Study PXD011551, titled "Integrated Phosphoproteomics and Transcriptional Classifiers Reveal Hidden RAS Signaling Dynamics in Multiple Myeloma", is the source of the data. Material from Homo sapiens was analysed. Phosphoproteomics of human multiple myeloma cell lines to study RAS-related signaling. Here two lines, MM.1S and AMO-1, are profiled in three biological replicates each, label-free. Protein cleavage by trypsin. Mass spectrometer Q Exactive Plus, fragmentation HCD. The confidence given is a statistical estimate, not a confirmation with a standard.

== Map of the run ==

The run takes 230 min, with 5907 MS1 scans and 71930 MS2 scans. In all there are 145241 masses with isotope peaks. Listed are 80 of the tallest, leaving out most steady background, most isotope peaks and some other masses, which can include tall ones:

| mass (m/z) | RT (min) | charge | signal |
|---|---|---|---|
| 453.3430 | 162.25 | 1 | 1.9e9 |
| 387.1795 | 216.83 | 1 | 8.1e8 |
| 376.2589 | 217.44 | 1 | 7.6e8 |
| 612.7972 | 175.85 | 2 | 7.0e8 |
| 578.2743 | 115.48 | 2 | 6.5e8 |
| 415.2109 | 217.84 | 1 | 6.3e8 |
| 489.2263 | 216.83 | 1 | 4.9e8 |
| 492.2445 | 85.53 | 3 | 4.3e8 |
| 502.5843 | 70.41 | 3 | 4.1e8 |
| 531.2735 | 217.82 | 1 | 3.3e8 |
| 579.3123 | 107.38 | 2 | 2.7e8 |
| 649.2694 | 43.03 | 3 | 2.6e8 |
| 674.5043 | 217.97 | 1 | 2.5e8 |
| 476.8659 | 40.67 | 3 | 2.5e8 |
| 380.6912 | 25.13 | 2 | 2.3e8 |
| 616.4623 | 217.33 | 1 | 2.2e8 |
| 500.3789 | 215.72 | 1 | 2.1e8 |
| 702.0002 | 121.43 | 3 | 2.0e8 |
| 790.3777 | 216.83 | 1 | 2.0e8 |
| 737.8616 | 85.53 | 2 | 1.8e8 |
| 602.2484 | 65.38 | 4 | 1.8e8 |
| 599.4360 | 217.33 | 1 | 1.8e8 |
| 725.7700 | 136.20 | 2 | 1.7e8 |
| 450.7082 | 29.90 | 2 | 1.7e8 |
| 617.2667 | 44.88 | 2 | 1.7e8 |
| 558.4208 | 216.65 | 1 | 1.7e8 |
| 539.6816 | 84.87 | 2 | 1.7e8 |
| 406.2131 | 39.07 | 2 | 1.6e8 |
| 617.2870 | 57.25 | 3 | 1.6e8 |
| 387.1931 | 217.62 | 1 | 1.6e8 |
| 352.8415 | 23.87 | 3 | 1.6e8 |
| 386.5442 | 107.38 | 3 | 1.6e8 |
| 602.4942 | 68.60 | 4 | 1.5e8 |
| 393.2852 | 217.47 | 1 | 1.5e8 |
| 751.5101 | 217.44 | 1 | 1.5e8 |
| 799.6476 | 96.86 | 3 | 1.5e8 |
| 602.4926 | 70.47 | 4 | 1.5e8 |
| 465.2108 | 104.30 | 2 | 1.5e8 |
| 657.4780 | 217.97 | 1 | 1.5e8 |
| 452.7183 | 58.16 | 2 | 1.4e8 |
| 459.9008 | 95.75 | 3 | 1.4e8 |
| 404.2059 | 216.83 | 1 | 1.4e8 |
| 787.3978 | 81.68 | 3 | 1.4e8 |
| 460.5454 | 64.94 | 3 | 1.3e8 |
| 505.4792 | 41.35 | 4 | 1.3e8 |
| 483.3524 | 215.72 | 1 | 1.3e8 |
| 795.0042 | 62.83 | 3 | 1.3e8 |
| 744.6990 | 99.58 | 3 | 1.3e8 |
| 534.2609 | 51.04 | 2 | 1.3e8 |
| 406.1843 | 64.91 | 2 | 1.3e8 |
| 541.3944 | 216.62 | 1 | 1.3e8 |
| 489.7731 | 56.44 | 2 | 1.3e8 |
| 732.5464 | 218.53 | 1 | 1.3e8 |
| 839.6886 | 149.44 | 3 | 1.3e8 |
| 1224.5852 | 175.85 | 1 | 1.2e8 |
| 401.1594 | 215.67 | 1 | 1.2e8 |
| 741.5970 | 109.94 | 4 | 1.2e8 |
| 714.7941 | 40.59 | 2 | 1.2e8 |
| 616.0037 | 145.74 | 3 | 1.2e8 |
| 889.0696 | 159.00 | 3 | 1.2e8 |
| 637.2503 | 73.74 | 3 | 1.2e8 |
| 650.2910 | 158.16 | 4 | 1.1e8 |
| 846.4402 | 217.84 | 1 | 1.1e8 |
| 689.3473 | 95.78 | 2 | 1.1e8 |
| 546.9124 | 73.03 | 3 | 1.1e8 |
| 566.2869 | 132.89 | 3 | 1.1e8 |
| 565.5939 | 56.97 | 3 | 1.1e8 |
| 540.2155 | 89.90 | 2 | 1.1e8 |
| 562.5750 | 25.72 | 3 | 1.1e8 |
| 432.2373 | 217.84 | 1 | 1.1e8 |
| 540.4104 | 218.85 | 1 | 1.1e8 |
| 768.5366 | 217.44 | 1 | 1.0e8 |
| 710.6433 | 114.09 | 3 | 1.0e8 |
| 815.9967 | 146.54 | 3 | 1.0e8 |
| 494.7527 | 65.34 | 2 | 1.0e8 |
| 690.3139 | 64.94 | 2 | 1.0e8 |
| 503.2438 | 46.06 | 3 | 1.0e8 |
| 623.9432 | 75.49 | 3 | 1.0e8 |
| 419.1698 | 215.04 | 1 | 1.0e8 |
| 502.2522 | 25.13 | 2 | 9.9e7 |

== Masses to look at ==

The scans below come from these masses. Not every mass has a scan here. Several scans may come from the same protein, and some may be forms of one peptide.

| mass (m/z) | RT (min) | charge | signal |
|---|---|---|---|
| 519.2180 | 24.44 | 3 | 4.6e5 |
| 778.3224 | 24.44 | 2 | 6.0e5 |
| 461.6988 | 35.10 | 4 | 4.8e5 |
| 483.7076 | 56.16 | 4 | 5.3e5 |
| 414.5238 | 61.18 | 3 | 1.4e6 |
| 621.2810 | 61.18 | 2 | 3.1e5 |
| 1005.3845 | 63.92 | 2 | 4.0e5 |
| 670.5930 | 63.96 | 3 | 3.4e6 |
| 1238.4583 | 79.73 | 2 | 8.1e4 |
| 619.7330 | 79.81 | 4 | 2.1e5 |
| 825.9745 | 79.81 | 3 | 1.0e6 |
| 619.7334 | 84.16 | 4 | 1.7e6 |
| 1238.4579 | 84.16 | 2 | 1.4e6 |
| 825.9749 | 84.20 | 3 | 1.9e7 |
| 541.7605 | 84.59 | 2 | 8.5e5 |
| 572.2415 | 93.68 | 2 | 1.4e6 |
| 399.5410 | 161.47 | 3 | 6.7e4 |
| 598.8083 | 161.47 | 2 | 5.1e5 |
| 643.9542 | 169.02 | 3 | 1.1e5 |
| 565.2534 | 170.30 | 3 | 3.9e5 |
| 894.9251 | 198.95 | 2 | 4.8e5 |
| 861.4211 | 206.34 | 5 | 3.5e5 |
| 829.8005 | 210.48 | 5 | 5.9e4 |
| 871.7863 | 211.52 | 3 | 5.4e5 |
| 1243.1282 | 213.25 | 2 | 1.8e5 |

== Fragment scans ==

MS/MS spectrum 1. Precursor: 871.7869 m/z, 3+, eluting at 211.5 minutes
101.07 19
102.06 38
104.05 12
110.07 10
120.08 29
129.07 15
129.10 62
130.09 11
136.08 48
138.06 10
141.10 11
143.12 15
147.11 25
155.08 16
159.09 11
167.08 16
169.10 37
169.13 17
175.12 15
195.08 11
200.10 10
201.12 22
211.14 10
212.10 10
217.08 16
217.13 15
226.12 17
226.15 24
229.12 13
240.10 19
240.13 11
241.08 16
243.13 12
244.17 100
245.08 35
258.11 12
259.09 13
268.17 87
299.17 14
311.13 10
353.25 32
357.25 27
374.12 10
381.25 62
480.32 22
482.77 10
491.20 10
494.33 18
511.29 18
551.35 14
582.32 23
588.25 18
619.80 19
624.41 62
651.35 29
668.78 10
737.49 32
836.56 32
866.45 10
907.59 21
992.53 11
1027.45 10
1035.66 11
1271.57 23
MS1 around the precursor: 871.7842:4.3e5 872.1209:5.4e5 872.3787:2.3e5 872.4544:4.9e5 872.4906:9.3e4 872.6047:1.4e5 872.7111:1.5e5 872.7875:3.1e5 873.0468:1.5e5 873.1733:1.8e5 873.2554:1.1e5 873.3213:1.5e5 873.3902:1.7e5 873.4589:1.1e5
Interpretation: KEGPVAS[Phospho]PPFMDLEQAVLPAVIPK
Assignment confidence: 99%
Ions assigned: imm Q (101.07); imm E (102.06); imm M (104.05); imm F (120.08); y1-H2O (129.10); y1-NH3 (130.09); y1 (147.11); y2-H2O (226.15); b2-H2O (240.13); y2 (244.17); internal-PVA (268.17); internal-QAV (299.17); y3 (357.25); internal-AVLP (381.25); internal-PFMD (491.20); b5 (511.29); b6 (582.32); internal-PPFMD (588.25); b12-H3PO4(2+) (619.80); y6 (624.41); b7-H3PO4 (651.35); b12(2+) (668.78); y7 (737.49); y8 (836.56); y9 (907.59); b10-H3PO4 (992.53); y10 (1035.66)

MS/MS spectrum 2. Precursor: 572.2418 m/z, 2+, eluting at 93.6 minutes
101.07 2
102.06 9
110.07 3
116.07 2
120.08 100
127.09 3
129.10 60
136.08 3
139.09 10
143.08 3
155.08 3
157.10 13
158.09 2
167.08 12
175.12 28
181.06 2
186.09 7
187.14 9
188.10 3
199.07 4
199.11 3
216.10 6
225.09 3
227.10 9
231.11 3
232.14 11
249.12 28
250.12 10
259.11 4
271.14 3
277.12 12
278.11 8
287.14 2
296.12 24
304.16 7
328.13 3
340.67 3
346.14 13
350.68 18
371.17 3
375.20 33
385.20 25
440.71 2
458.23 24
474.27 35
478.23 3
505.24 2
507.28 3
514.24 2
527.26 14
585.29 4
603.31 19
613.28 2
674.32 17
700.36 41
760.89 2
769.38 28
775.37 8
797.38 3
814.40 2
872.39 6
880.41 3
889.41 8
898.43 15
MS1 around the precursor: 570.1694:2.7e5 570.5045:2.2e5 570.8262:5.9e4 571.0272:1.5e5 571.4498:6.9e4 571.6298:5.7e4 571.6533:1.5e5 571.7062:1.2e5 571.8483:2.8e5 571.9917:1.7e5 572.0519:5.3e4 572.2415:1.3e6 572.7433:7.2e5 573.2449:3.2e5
Interpretation: FES[Phospho]PEVAER
Assignment confidence: 99%
Ions assigned: imm E (102.06); imm F (120.08); y1-NH3 (158.09); y1 (175.12); internal-PE-CO (199.11); internal-PE (227.10); a2 (249.12); b2-H2O (259.11); b2 (277.12); y2-NH3 (287.14); y2 (304.16); b3-H3PO4 (346.14); y6(2+) (350.68); y3 (375.20); y7-H3PO4(2+) (385.20); y4 (474.27); y5-H2O (585.29); y5 (603.31); y6 (700.36); y7-H3PO4 (769.38); y8-H3PO4 (898.43)

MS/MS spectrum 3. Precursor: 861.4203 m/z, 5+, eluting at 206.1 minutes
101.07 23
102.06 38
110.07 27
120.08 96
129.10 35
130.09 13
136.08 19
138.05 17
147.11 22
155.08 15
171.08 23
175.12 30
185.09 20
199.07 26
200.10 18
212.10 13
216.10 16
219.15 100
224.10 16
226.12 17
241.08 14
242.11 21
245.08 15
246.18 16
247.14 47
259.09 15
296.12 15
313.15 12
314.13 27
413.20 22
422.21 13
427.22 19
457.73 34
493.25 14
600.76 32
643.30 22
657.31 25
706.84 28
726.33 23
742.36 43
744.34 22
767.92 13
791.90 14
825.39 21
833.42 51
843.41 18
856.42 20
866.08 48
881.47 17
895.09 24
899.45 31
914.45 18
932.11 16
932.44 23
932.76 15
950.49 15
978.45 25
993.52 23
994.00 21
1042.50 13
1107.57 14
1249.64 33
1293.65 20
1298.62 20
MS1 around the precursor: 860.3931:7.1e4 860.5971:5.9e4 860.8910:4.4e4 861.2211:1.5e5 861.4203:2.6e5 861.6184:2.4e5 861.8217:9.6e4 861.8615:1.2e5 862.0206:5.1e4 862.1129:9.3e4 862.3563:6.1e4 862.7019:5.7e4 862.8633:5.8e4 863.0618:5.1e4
Interpretation: VFPSEITDTVAASTAQSPGMNLSHS[Phospho]ASSLSLQQAFSELRR with an M+2 precursor
Assignment confidence: 30%
Other contenders: VFPSEITDTVAASTAQSPGMNLSHSAS[Phospho]SLSLQQAFSELRR with an M+2 precursor (15%)
The fragments leave the site open.
Ions assigned for the first candidate: imm Q (101.07); imm E (102.06); imm H (110.07); imm F (120.08); y1 (175.12); a2 (219.15); internal-SPG-H2O (224.10); internal-SPG (242.11); b2 (247.14); internal-PSE-H2O (296.12); internal-QSP (313.15); internal-PSE (314.13); internal-PSEI (427.22); internal-PSEITD (643.30); y13(2+) (767.92); y23(3+) (866.08); y16-H3PO4(2+) (881.47); y24(3+) (895.09); y18-H3PO4(2+) (993.52); y18(2+) (1042.50); y23-H3PO4(2+) (1249.64); y23(2+) (1298.62)

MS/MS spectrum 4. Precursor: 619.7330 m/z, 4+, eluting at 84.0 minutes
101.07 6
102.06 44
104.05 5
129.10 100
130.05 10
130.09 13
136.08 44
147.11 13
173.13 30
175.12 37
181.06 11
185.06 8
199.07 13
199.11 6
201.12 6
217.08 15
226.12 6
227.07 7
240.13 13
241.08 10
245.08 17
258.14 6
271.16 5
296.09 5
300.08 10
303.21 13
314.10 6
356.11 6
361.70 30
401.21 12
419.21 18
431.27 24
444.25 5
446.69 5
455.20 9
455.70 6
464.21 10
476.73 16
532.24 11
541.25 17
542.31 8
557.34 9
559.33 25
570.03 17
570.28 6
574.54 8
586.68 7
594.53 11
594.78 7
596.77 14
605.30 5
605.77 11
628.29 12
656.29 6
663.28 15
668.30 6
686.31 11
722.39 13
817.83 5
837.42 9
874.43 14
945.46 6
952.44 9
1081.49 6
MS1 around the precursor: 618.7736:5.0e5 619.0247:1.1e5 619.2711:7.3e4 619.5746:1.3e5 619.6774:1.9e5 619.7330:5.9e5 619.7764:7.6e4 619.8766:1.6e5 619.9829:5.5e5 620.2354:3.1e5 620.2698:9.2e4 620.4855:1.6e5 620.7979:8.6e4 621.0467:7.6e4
Interpretation: KSLDS[Phospho]DES[Phospho]EDEEDDYQQKR
Assignment confidence: 95%
Ions assigned: imm Q (101.07); imm E (102.06); imm Y (136.08); y1 (175.12); b2-NH3 (199.11); y2 (303.21); y5(2+) (361.70); y6(2+) (419.21); y3 (431.27); b4 (444.25); y7(2+) (476.73); y8-H2O(2+) (532.24); y8(2+) (541.25); y4-NH3 (542.31); y4 (559.33); y9-H2O(2+) (596.77); y9(2+) (605.77); b6-H3PO4 (628.29); y10(2+) (663.28); y5 (722.39); y6 (837.42); y7 (952.44); y8 (1081.49)

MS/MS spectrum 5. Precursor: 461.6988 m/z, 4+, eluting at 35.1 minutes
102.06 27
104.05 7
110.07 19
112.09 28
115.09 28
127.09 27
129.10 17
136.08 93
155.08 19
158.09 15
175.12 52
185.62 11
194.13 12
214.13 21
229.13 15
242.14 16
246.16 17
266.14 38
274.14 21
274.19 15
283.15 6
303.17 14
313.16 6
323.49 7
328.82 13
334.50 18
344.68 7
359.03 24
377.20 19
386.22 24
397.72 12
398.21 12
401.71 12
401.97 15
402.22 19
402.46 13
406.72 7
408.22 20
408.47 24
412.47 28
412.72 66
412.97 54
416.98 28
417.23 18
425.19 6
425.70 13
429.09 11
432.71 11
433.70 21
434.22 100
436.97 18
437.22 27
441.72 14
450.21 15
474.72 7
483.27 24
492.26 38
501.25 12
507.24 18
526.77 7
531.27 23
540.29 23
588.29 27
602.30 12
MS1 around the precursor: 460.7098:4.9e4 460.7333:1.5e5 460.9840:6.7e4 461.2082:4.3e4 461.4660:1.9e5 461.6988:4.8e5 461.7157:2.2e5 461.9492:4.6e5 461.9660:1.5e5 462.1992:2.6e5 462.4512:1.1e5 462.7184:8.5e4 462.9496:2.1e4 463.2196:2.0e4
Interpretation: RGS[Phospho]KGHM[Oxidation]NYEGPGMAR
Assignment confidence: 98%
Ions assigned: imm E (102.06); imm M (104.05); imm H (110.07); imm R-NH3 (112.09); imm Y (136.08); y1-NH3 (158.09); y1 (175.12); b2 (214.13); y2-NH3 (229.13); y2 (246.16); y5(2+) (266.14); b3-H3PO4 (283.15); b6-H3PO4(2+) (303.17); y3 (377.20); b8-H3PO4(2+) (433.70); y4 (434.22); y5 (531.27); y6 (588.29)

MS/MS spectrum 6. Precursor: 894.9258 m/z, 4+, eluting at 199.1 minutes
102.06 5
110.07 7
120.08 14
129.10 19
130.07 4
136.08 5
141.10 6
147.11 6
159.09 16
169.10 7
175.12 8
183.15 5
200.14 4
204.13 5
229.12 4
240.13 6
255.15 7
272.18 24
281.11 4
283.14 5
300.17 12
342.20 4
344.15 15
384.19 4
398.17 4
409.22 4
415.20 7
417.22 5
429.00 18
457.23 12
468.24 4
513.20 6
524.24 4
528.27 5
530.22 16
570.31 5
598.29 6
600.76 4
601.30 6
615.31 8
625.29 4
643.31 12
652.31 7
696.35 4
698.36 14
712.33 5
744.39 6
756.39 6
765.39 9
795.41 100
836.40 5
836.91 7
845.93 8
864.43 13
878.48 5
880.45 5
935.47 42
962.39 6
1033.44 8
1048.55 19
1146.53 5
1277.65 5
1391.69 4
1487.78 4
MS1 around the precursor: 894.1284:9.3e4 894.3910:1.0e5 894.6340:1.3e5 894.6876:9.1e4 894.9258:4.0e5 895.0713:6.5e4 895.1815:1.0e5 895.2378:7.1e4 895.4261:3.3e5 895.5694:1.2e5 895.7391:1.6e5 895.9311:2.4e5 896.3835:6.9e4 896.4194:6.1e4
Interpretation: KFS[Phospho]APGQLC[Carbamidomethyl]ISMTSN[Deamidated]LGGSAPISAASATSLGHFTK with an M+1 precursor
Assignment confidence: 45%
Other contenders: KFS[Phospho]APGQLC[Carbamidomethyl]ISMTSNLGGSAPISAASATSLGHFTK with an M+2 precursor (10%)
The 1 Da shift has two readings: isotope or deamidation.
Ions assigned for the first candidate: imm H (110.07); imm F (120.08); y1-H2O (129.10); y1 (147.11); b7-H3PO4 (698.36); y15(2+) (744.39); y19(2+) (880.45); y10 (1048.55); y13 (1277.65); y15 (1487.78)

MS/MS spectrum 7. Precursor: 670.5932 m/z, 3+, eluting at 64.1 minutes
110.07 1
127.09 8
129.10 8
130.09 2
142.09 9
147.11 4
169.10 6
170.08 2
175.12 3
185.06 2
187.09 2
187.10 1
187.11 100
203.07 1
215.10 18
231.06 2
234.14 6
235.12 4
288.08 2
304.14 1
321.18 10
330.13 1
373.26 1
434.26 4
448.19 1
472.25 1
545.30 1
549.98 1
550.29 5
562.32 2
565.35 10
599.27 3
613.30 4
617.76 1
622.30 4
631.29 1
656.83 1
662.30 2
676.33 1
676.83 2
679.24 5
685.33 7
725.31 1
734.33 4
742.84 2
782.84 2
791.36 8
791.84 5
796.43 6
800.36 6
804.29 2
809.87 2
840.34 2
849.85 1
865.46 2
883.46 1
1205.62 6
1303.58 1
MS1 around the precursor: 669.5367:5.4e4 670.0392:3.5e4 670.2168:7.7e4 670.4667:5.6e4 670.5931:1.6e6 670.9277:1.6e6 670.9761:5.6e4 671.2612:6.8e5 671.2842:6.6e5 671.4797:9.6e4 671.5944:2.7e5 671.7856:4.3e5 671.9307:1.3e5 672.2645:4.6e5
Interpretation: DVDDGSGS[Phospho]PHS[Phospho]PHQLSSK
Assignment confidence: 95%
Ions assigned: imm H (110.07); y1-H2O (129.10); y1-NH3 (130.09); y1 (147.11); a2 (187.11); internal-DD-CO (203.07); b2 (215.10); internal-DD (231.06); y2 (234.14); internal-PH (235.12); internal-DDG (288.08); y3 (321.18); b3 (330.13); y4 (434.26); y5-NH3 (545.30); y10-H3PO4(2+) (550.29); y5 (562.32); y10(2+) (599.27); y12-H3PO4(2+) (662.30); y14-H3PO4(2+) (734.33); y7 (796.43); y8-H3PO4 (865.46)

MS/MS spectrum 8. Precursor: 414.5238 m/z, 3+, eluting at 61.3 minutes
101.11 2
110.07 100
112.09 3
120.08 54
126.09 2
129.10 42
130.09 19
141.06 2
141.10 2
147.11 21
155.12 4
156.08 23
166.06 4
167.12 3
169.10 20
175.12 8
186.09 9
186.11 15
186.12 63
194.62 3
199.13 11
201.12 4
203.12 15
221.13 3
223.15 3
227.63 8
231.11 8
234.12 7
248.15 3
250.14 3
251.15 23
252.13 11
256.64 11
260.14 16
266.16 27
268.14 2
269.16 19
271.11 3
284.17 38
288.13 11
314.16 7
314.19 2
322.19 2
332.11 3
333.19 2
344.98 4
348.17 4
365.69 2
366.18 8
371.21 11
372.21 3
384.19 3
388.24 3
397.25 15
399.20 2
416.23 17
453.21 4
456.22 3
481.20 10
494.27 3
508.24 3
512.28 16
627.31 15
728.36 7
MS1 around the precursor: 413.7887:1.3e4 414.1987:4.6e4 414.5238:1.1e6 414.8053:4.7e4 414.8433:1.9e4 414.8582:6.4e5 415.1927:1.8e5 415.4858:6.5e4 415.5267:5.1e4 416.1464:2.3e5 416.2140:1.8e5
Interpretation: KGT[Phospho]FTDDLHK
Assignment confidence: 99%
Ions assigned: a1 (101.11); imm H (110.07); imm F (120.08); y1-H2O (129.10); y1-NH3 (130.09); y1 (147.11); b2-NH3 (169.10); b2 (186.12); y3(2+) (199.13); internal-LH-CO (223.15); internal-LH (251.15); y4(2+) (256.64); y2-H2O (266.16); b3-H3PO4 (269.16); y2 (284.17); y5(2+) (314.16); internal-TDD (332.11); internal-DLH (366.18); y3 (397.25); b4-H3PO4 (416.23); internal-DDLH (481.20); y4-H2O (494.27); y9-H3PO4(2+) (508.24); y4 (512.28); y5 (627.31); y6 (728.36)

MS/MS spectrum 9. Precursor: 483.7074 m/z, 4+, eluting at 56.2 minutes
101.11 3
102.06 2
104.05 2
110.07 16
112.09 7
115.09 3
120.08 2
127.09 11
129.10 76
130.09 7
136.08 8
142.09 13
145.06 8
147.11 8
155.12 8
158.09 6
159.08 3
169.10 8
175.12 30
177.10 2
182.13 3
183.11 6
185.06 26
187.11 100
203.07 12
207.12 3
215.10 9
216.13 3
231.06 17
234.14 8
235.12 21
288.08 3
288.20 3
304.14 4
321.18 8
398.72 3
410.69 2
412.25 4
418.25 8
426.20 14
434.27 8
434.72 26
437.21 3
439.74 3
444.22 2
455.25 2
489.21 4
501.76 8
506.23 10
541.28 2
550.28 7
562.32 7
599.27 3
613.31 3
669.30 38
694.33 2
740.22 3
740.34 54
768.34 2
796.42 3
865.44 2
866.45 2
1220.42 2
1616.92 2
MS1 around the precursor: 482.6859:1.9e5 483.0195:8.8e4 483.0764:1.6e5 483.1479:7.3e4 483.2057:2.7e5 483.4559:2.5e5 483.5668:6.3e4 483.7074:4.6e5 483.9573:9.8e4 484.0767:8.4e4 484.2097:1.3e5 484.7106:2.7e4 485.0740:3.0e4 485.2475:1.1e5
Interpretation: DVDDGSGSPHS[Phospho]PHQLSSK with an M+2 precursor
Assignment confidence: 99%
Ions assigned: imm K (101.11); imm H (110.07); y1-H2O (129.10); y1-NH3 (130.09); y1 (147.11); a2 (187.11); b2 (215.10); y2-H2O (216.13); y2 (234.14); internal-DDG (288.08); y3 (321.18); y7(2+) (398.72); y4 (434.27); y9-H3PO4(2+) (501.76); y10-H3PO4(2+) (550.28); y5 (562.32); y10(2+) (599.27); y14-H3PO4(2+) (694.33); y7 (796.42); y8-H3PO4 (865.44)

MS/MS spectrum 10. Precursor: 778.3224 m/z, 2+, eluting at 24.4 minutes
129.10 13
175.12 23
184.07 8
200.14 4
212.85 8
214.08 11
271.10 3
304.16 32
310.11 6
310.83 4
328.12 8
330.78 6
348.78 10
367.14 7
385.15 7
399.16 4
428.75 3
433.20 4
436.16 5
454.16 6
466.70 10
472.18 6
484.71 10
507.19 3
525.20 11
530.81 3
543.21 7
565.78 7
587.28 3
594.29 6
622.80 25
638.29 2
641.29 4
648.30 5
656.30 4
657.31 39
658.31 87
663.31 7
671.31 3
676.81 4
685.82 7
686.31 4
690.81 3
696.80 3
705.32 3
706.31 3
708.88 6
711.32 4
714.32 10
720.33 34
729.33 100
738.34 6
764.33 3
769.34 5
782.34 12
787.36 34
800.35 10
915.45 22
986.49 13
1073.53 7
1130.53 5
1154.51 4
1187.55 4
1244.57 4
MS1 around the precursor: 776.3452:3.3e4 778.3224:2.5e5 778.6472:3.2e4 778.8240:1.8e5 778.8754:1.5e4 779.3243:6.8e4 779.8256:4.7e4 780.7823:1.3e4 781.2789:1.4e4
Interpretation: SGS[Phospho]GGGSAKEPQEER
Assignment confidence: 98%
Ions assigned: y1 (175.12); internal-AK (200.14); b3-H3PO4 (214.08); b4-H3PO4 (271.10); y2 (304.16); b5-H3PO4 (328.12); b9(2+) (385.15); y3 (433.20); b7-H3PO4 (472.18); b8-H3PO4 (543.21); y10(2+) (565.78); y11(2+) (594.29); y12(2+) (622.80); y5-NH3 (641.29); y13-H3PO4(2+) (657.31); y5 (658.31); b9-H3PO4 (671.31); y14-H3PO4(2+) (685.82); precursor-H3PO4(2+) (729.33); y6-H2O (769.34); y6 (787.36); b10-H3PO4 (800.35); y7 (915.45); y8 (986.49); y9 (1073.53); b13-H3PO4 (1154.51); y11 (1187.55); y12 (1244.57)

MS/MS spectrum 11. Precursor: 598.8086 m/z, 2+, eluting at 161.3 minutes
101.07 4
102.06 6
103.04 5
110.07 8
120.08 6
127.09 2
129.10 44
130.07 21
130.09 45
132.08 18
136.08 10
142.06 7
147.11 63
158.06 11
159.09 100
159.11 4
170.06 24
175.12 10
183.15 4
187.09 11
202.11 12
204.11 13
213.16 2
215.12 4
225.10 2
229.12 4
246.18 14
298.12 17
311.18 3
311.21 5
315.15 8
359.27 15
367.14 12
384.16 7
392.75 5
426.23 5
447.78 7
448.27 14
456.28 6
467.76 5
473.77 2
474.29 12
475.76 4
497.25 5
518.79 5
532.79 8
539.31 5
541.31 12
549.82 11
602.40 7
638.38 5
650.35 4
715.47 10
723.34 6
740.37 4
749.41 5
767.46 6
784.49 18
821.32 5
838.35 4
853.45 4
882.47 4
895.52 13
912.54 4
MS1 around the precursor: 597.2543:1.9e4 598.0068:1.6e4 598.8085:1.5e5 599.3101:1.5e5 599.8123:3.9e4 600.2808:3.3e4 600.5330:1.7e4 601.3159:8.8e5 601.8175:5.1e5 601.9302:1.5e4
Interpretation: WQS[Phospho]LKDLVK
Assignment confidence: 99%
Ions assigned: imm Q (101.07); y1-H2O (129.10); y1-NH3 (130.09); y1 (147.11); imm W (159.09); internal-LV (213.16); internal-DL (229.12); y2 (246.18); b2-NH3 (298.12); b2 (315.15); y3 (359.27); b3-H3PO4 (384.16); y7-H3PO4(2+) (392.75); y4-H2O (456.28); y4 (474.29); b4-H3PO4 (497.25); precursor-H3PO4(2+) (549.82); y6 (715.47); b6-H3PO4 (740.37); y7-H3PO4 (784.49); b6-NH3 (821.32); b6 (838.35); b7-H3PO4 (853.45); y7 (882.47); y8-H3PO4 (912.54)

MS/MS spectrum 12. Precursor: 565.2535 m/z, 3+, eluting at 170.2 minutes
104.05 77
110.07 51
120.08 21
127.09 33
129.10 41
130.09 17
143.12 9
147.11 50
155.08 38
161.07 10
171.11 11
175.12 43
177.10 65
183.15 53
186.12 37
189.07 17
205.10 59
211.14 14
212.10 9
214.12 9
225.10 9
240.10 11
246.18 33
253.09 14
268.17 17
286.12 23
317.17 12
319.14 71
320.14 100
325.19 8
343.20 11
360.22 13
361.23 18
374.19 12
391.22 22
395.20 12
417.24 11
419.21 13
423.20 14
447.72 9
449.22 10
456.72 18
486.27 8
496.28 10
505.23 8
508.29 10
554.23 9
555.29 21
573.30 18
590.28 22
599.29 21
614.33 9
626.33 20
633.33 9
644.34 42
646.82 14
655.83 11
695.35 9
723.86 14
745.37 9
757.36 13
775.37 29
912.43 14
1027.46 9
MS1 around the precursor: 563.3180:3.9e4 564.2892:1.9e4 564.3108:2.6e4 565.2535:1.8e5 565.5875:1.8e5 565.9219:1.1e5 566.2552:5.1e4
Interpretation: MGPLGLDHMASS[Phospho]IER
Assignment confidence: 75%
Other contenders: MGPLGLDHMAS[Phospho]SIER (25%)
The fragments leave the site open.
Ions assigned for the first candidate: imm M (104.05); imm H (110.07); a2 (161.07); y1 (175.12); b2 (189.07); internal-GPL (268.17); b3 (286.12); internal-GPLG (325.19); y3 (417.24); internal-GLDH (423.20); y8-H3PO4(2+) (456.72); y4-H3PO4 (486.27); y5-H3PO4 (573.30); y11-H3PO4(2+) (599.29); internal-PLGLDH (633.33); y6-H3PO4 (644.34); y12-H3PO4(2+) (655.83); y7-H3PO4 (775.37); y8-H3PO4 (912.43); y9-H3PO4 (1027.46)

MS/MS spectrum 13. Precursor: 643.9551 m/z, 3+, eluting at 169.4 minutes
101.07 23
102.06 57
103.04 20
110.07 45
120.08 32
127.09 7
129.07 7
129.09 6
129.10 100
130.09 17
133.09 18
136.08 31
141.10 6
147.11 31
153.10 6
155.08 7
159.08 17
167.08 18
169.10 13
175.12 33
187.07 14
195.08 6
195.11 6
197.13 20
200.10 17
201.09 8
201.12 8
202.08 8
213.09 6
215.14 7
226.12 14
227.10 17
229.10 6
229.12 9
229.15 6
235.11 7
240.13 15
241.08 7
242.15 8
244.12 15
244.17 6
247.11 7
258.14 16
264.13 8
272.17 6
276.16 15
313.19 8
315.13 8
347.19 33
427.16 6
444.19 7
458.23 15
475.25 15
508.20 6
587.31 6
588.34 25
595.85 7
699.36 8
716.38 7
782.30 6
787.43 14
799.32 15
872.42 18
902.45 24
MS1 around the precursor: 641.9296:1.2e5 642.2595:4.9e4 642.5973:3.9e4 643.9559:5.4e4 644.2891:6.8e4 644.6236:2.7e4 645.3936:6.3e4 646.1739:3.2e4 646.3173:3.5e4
Interpretation: QYTS[Phospho]PEEIDAQLQAEK
Assignment confidence: 85%
Other contenders: QYT[Phospho]SPEEIDAQLQAEK (5%); QY[Phospho]TSPEEIDAQLQAEK (5%)
The fragments leave the site open.
Ions assigned for the first candidate: a1 (101.07); imm E (102.06); y1-H2O (129.10); y1-NH3 (130.09); imm Y (136.08); y1 (147.11); y2-H2O (258.14); a2 (264.13); y2 (276.16); internal-AQL (313.19); internal-DAQ (315.13); y3 (347.19); y4-NH3 (458.23); y4 (475.25); y5 (588.34); y6-NH3 (699.36); y6 (716.38); y7 (787.43); y8 (902.45)

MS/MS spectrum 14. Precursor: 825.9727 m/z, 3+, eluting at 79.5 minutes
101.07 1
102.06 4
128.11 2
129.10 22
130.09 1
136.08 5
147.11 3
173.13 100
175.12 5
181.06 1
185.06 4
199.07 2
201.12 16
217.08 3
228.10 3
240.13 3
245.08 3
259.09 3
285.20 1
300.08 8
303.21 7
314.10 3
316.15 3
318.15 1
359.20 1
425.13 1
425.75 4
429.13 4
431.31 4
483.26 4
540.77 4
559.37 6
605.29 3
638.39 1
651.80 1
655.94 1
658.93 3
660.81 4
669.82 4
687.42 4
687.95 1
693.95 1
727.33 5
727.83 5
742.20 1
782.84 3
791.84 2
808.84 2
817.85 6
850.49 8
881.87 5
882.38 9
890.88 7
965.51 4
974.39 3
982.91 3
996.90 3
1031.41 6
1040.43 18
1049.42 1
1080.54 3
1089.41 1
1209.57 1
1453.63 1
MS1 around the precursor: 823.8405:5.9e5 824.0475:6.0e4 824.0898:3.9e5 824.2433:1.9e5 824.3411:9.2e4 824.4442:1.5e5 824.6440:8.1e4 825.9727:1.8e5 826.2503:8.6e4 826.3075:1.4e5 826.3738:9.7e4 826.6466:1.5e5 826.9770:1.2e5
Interpretation: SLDS[Phospho]DES[Phospho]EDEEDDYQQKRK
Assignment confidence: 99%
Ions assigned: imm Q (101.07); imm E (102.06); y1-H2O (129.10); y1-NH3 (130.09); imm Y (136.08); y1 (147.11); a2 (173.13); b2 (201.12); internal-DE-CO (217.08); internal-DE (245.08); internal-EE (259.09); y2-H2O (285.20); y2 (303.21); b3 (316.15); y6(2+) (425.75); y3 (431.31); y7(2+) (483.26); y8(2+) (540.77); y4 (559.37); y9(2+) (605.29); y10-H2O(2+) (660.81); y10(2+) (669.82); y5 (687.42); y11(2+) (727.33); y11(2+) 13C (727.83); y12-H2O(2+) (782.84); y12(2+) (791.84); y6 (850.49); y14-H3PO4(2+) (890.88); y7 (965.51); y8 (1080.54); y17-H3PO4(2+) (1089.41); y9 (1209.57); y11 (1453.63)

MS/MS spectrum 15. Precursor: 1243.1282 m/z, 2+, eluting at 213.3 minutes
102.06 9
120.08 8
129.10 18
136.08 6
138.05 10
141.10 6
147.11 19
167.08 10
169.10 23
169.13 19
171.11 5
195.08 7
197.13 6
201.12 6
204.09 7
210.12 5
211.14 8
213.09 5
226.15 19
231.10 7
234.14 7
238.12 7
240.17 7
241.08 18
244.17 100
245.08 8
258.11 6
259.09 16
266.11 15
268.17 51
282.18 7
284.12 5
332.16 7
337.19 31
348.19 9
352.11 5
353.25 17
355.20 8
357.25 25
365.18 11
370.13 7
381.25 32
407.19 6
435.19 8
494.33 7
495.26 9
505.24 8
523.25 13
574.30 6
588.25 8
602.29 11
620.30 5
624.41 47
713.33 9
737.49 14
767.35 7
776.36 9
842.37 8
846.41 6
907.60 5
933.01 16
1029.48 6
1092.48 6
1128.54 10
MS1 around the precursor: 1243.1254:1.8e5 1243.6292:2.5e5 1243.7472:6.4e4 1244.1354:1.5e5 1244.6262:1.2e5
Against scan 1, the neutral mass is about 128.10 Da lighter. The peaks in common include that scan's y1, y2, y3, y6, y7 and y9.
Interpretation: EGPVAS[Phospho]PPFMDLEQAVLPAVIPK
Assignment confidence: 90%
Ions assigned: a1 (102.06); imm F (120.08); y1-H2O (129.10); y1 (147.11); y2-H2O (226.15); y2 (244.17); b3-H2O (266.11); internal-PVA (268.17); internal-LPA (282.18); b3 (284.12); y3 (357.25); b4-H2O (365.18); internal-AVLP (381.25); b6-H3PO4 (523.25); internal-PPFMD (588.25); b7-H3PO4 (620.30); y6 (624.41); y7 (737.49); y9 (907.60); y17(2+) (933.01)

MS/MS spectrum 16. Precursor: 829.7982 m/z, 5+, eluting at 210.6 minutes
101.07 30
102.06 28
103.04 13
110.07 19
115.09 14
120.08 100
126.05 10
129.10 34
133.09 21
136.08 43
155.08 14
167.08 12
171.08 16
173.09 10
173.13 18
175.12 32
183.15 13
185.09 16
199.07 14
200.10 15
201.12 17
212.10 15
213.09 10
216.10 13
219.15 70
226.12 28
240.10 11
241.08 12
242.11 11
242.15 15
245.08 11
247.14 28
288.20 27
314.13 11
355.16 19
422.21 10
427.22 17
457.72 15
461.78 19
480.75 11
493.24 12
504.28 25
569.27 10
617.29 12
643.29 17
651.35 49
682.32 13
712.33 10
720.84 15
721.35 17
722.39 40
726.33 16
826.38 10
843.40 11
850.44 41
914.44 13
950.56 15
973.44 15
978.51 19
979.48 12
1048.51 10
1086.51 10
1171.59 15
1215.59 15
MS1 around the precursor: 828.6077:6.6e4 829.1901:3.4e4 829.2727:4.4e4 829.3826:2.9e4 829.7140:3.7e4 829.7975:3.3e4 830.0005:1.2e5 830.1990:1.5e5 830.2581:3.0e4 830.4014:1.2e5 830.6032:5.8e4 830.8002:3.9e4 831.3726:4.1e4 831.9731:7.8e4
Interpretation: VFPSEITDTVAASTAQSPGMNLSHSASSLS[Phospho]LQQAFSELR
Assignment confidence: 20%
Other contenders: VFPSEITDTVAASTAQSPGMNLSHSASS[Phospho]LSLQQAFSELR (10%); VFPSEITDTVAASTAQS[Phospho]PGMNLSHSASSLSLQQAFSELR (5%); VFPSEITDTVAASTAQSPGMNLSHS[Phospho]ASSLSLQQAFSELR (5%)
The fragments leave the site open.
Ions assigned for the first candidate: imm Q (101.07); imm E (102.06); imm H (110.07); imm F (120.08); internal-PG (155.08); internal-PS-H2O (167.08); internal-TA (173.09); internal-TV-CO (173.13); y1 (175.12); internal-PS (185.09); internal-AQ (200.10); internal-TV (201.12); internal-QS (216.10); a2 (219.15); internal-SPG (242.11); internal-LQ (242.15); b2 (247.14); y2 (288.20); internal-PSE (314.13); internal-PSEI (427.22); y8-H2O(2+) (480.75); y4 (504.28); internal-PSEITD (643.29); y5 (651.35); y12-H2O(2+) (720.84); y12-NH3(2+) (721.35); y6 (722.39); precursor-NH3(5+) (826.38); y15-H2O(2+) (843.40); y7 (850.44); y8 (978.51); y22-H3PO4(2+) (1171.59)

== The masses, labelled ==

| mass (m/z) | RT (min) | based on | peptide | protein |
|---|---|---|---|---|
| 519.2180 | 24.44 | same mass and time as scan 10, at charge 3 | SGS[Phospho]GGGSAKEPQEER | WNK1 |
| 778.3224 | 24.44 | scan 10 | SGS[Phospho]GGGSAKEPQEER | WNK1 |
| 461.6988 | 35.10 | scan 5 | RGS[Phospho]KGHM[Oxidation]NYEGPGMAR | WNK1 |
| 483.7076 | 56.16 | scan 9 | DVDDGSGSPHS[Phospho]PHQLSSK with an M+2 precursor | WNK1 |
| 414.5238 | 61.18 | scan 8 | KGT[Phospho]FTDDLHK | WNK1 (or a close relative) |
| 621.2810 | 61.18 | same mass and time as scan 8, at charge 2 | KGT[Phospho]FTDDLHK | WNK1 (or a close relative) |
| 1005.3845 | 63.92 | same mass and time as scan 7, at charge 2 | DVDDGSGS[Phospho]PHS[Phospho]PHQLSSK | WNK1 |
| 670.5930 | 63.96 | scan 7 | DVDDGSGS[Phospho]PHS[Phospho]PHQLSSK | WNK1 |
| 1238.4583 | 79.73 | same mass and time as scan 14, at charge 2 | SLDS[Phospho]DES[Phospho]EDEEDDYQQKRK | PDAP1 |
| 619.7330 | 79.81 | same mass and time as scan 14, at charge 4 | SLDS[Phospho]DES[Phospho]EDEEDDYQQKRK | PDAP1 |
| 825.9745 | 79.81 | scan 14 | SLDS[Phospho]DES[Phospho]EDEEDDYQQKRK | PDAP1 |
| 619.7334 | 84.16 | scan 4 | KSLDS[Phospho]DES[Phospho]EDEEDDYQQKR | PDAP1 |
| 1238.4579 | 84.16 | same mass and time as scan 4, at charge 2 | KSLDS[Phospho]DES[Phospho]EDEEDDYQQKR | PDAP1 |
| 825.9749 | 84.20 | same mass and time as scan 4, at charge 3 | KSLDS[Phospho]DES[Phospho]EDEEDDYQQKR | PDAP1 |
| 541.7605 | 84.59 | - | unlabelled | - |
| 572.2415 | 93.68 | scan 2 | FES[Phospho]PEVAER | HNRNPM |
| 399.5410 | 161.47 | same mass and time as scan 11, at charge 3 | WQS[Phospho]LKDLVK | HNRNPM |
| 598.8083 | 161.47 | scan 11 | WQS[Phospho]LKDLVK | HNRNPM |
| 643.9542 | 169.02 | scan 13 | QYTS[Phospho]PEEIDAQLQAEK (site uncertain) | PDAP1 |
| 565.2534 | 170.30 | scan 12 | MGPLGLDHMASS[Phospho]IER (site uncertain) | HNRNPM |
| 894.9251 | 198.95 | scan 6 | KFS[Phospho]APGQLC[Carbamidomethyl]ISMTSN[Deamidated]LGGSAPISAASATSLGHFTK with an M+1 precursor (only a guess) | WNK1, if the peptide is right |
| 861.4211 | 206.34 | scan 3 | VFPSEITDTVAASTAQSPGMNLSHS[Phospho]ASSLSLQQAFSELRR with an M+2 precursor (only a guess) | WNK1, if the peptide is right |
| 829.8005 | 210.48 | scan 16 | VFPSEITDTVAASTAQSPGMNLSHSASSLS[Phospho]LQQAFSELR (only a guess) | WNK1, if the peptide is right |
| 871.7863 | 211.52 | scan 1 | KEGPVAS[Phospho]PPFMDLEQAVLPAVIPK | WNK1 |
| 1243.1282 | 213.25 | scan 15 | EGPVAS[Phospho]PPFMDLEQAVLPAVIPK | WNK1 |

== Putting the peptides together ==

- Scans 1, 5, 7, 8, 9, 10 and 15: 6 peptides of Serine/threonine-protein kinase WNK1 (WNK1, Q9H4A3). These scans cover residues 183-197, 1972-1995, 2022-2039, 2243-2252 and 2268-2283 of its 2382 residues. 1 of the peptides could also come from a close relative. Scans 3, 6 and 16 may belong here too.
- Scans 2, 11 and 12: 3 peptides of Heterogeneous nuclear ribonucleoprotein M (HNRNPM, P52272). These scans cover residues 84-92, 457-471 and 699-707 of its 730 residues.
- Scans 4, 13 and 14: 3 peptides of 28 kDa heat- and acid-stable phosphoprotein (PDAP1, Q13442). These scans cover residues 16-31 and 56-75 of its 181 residues.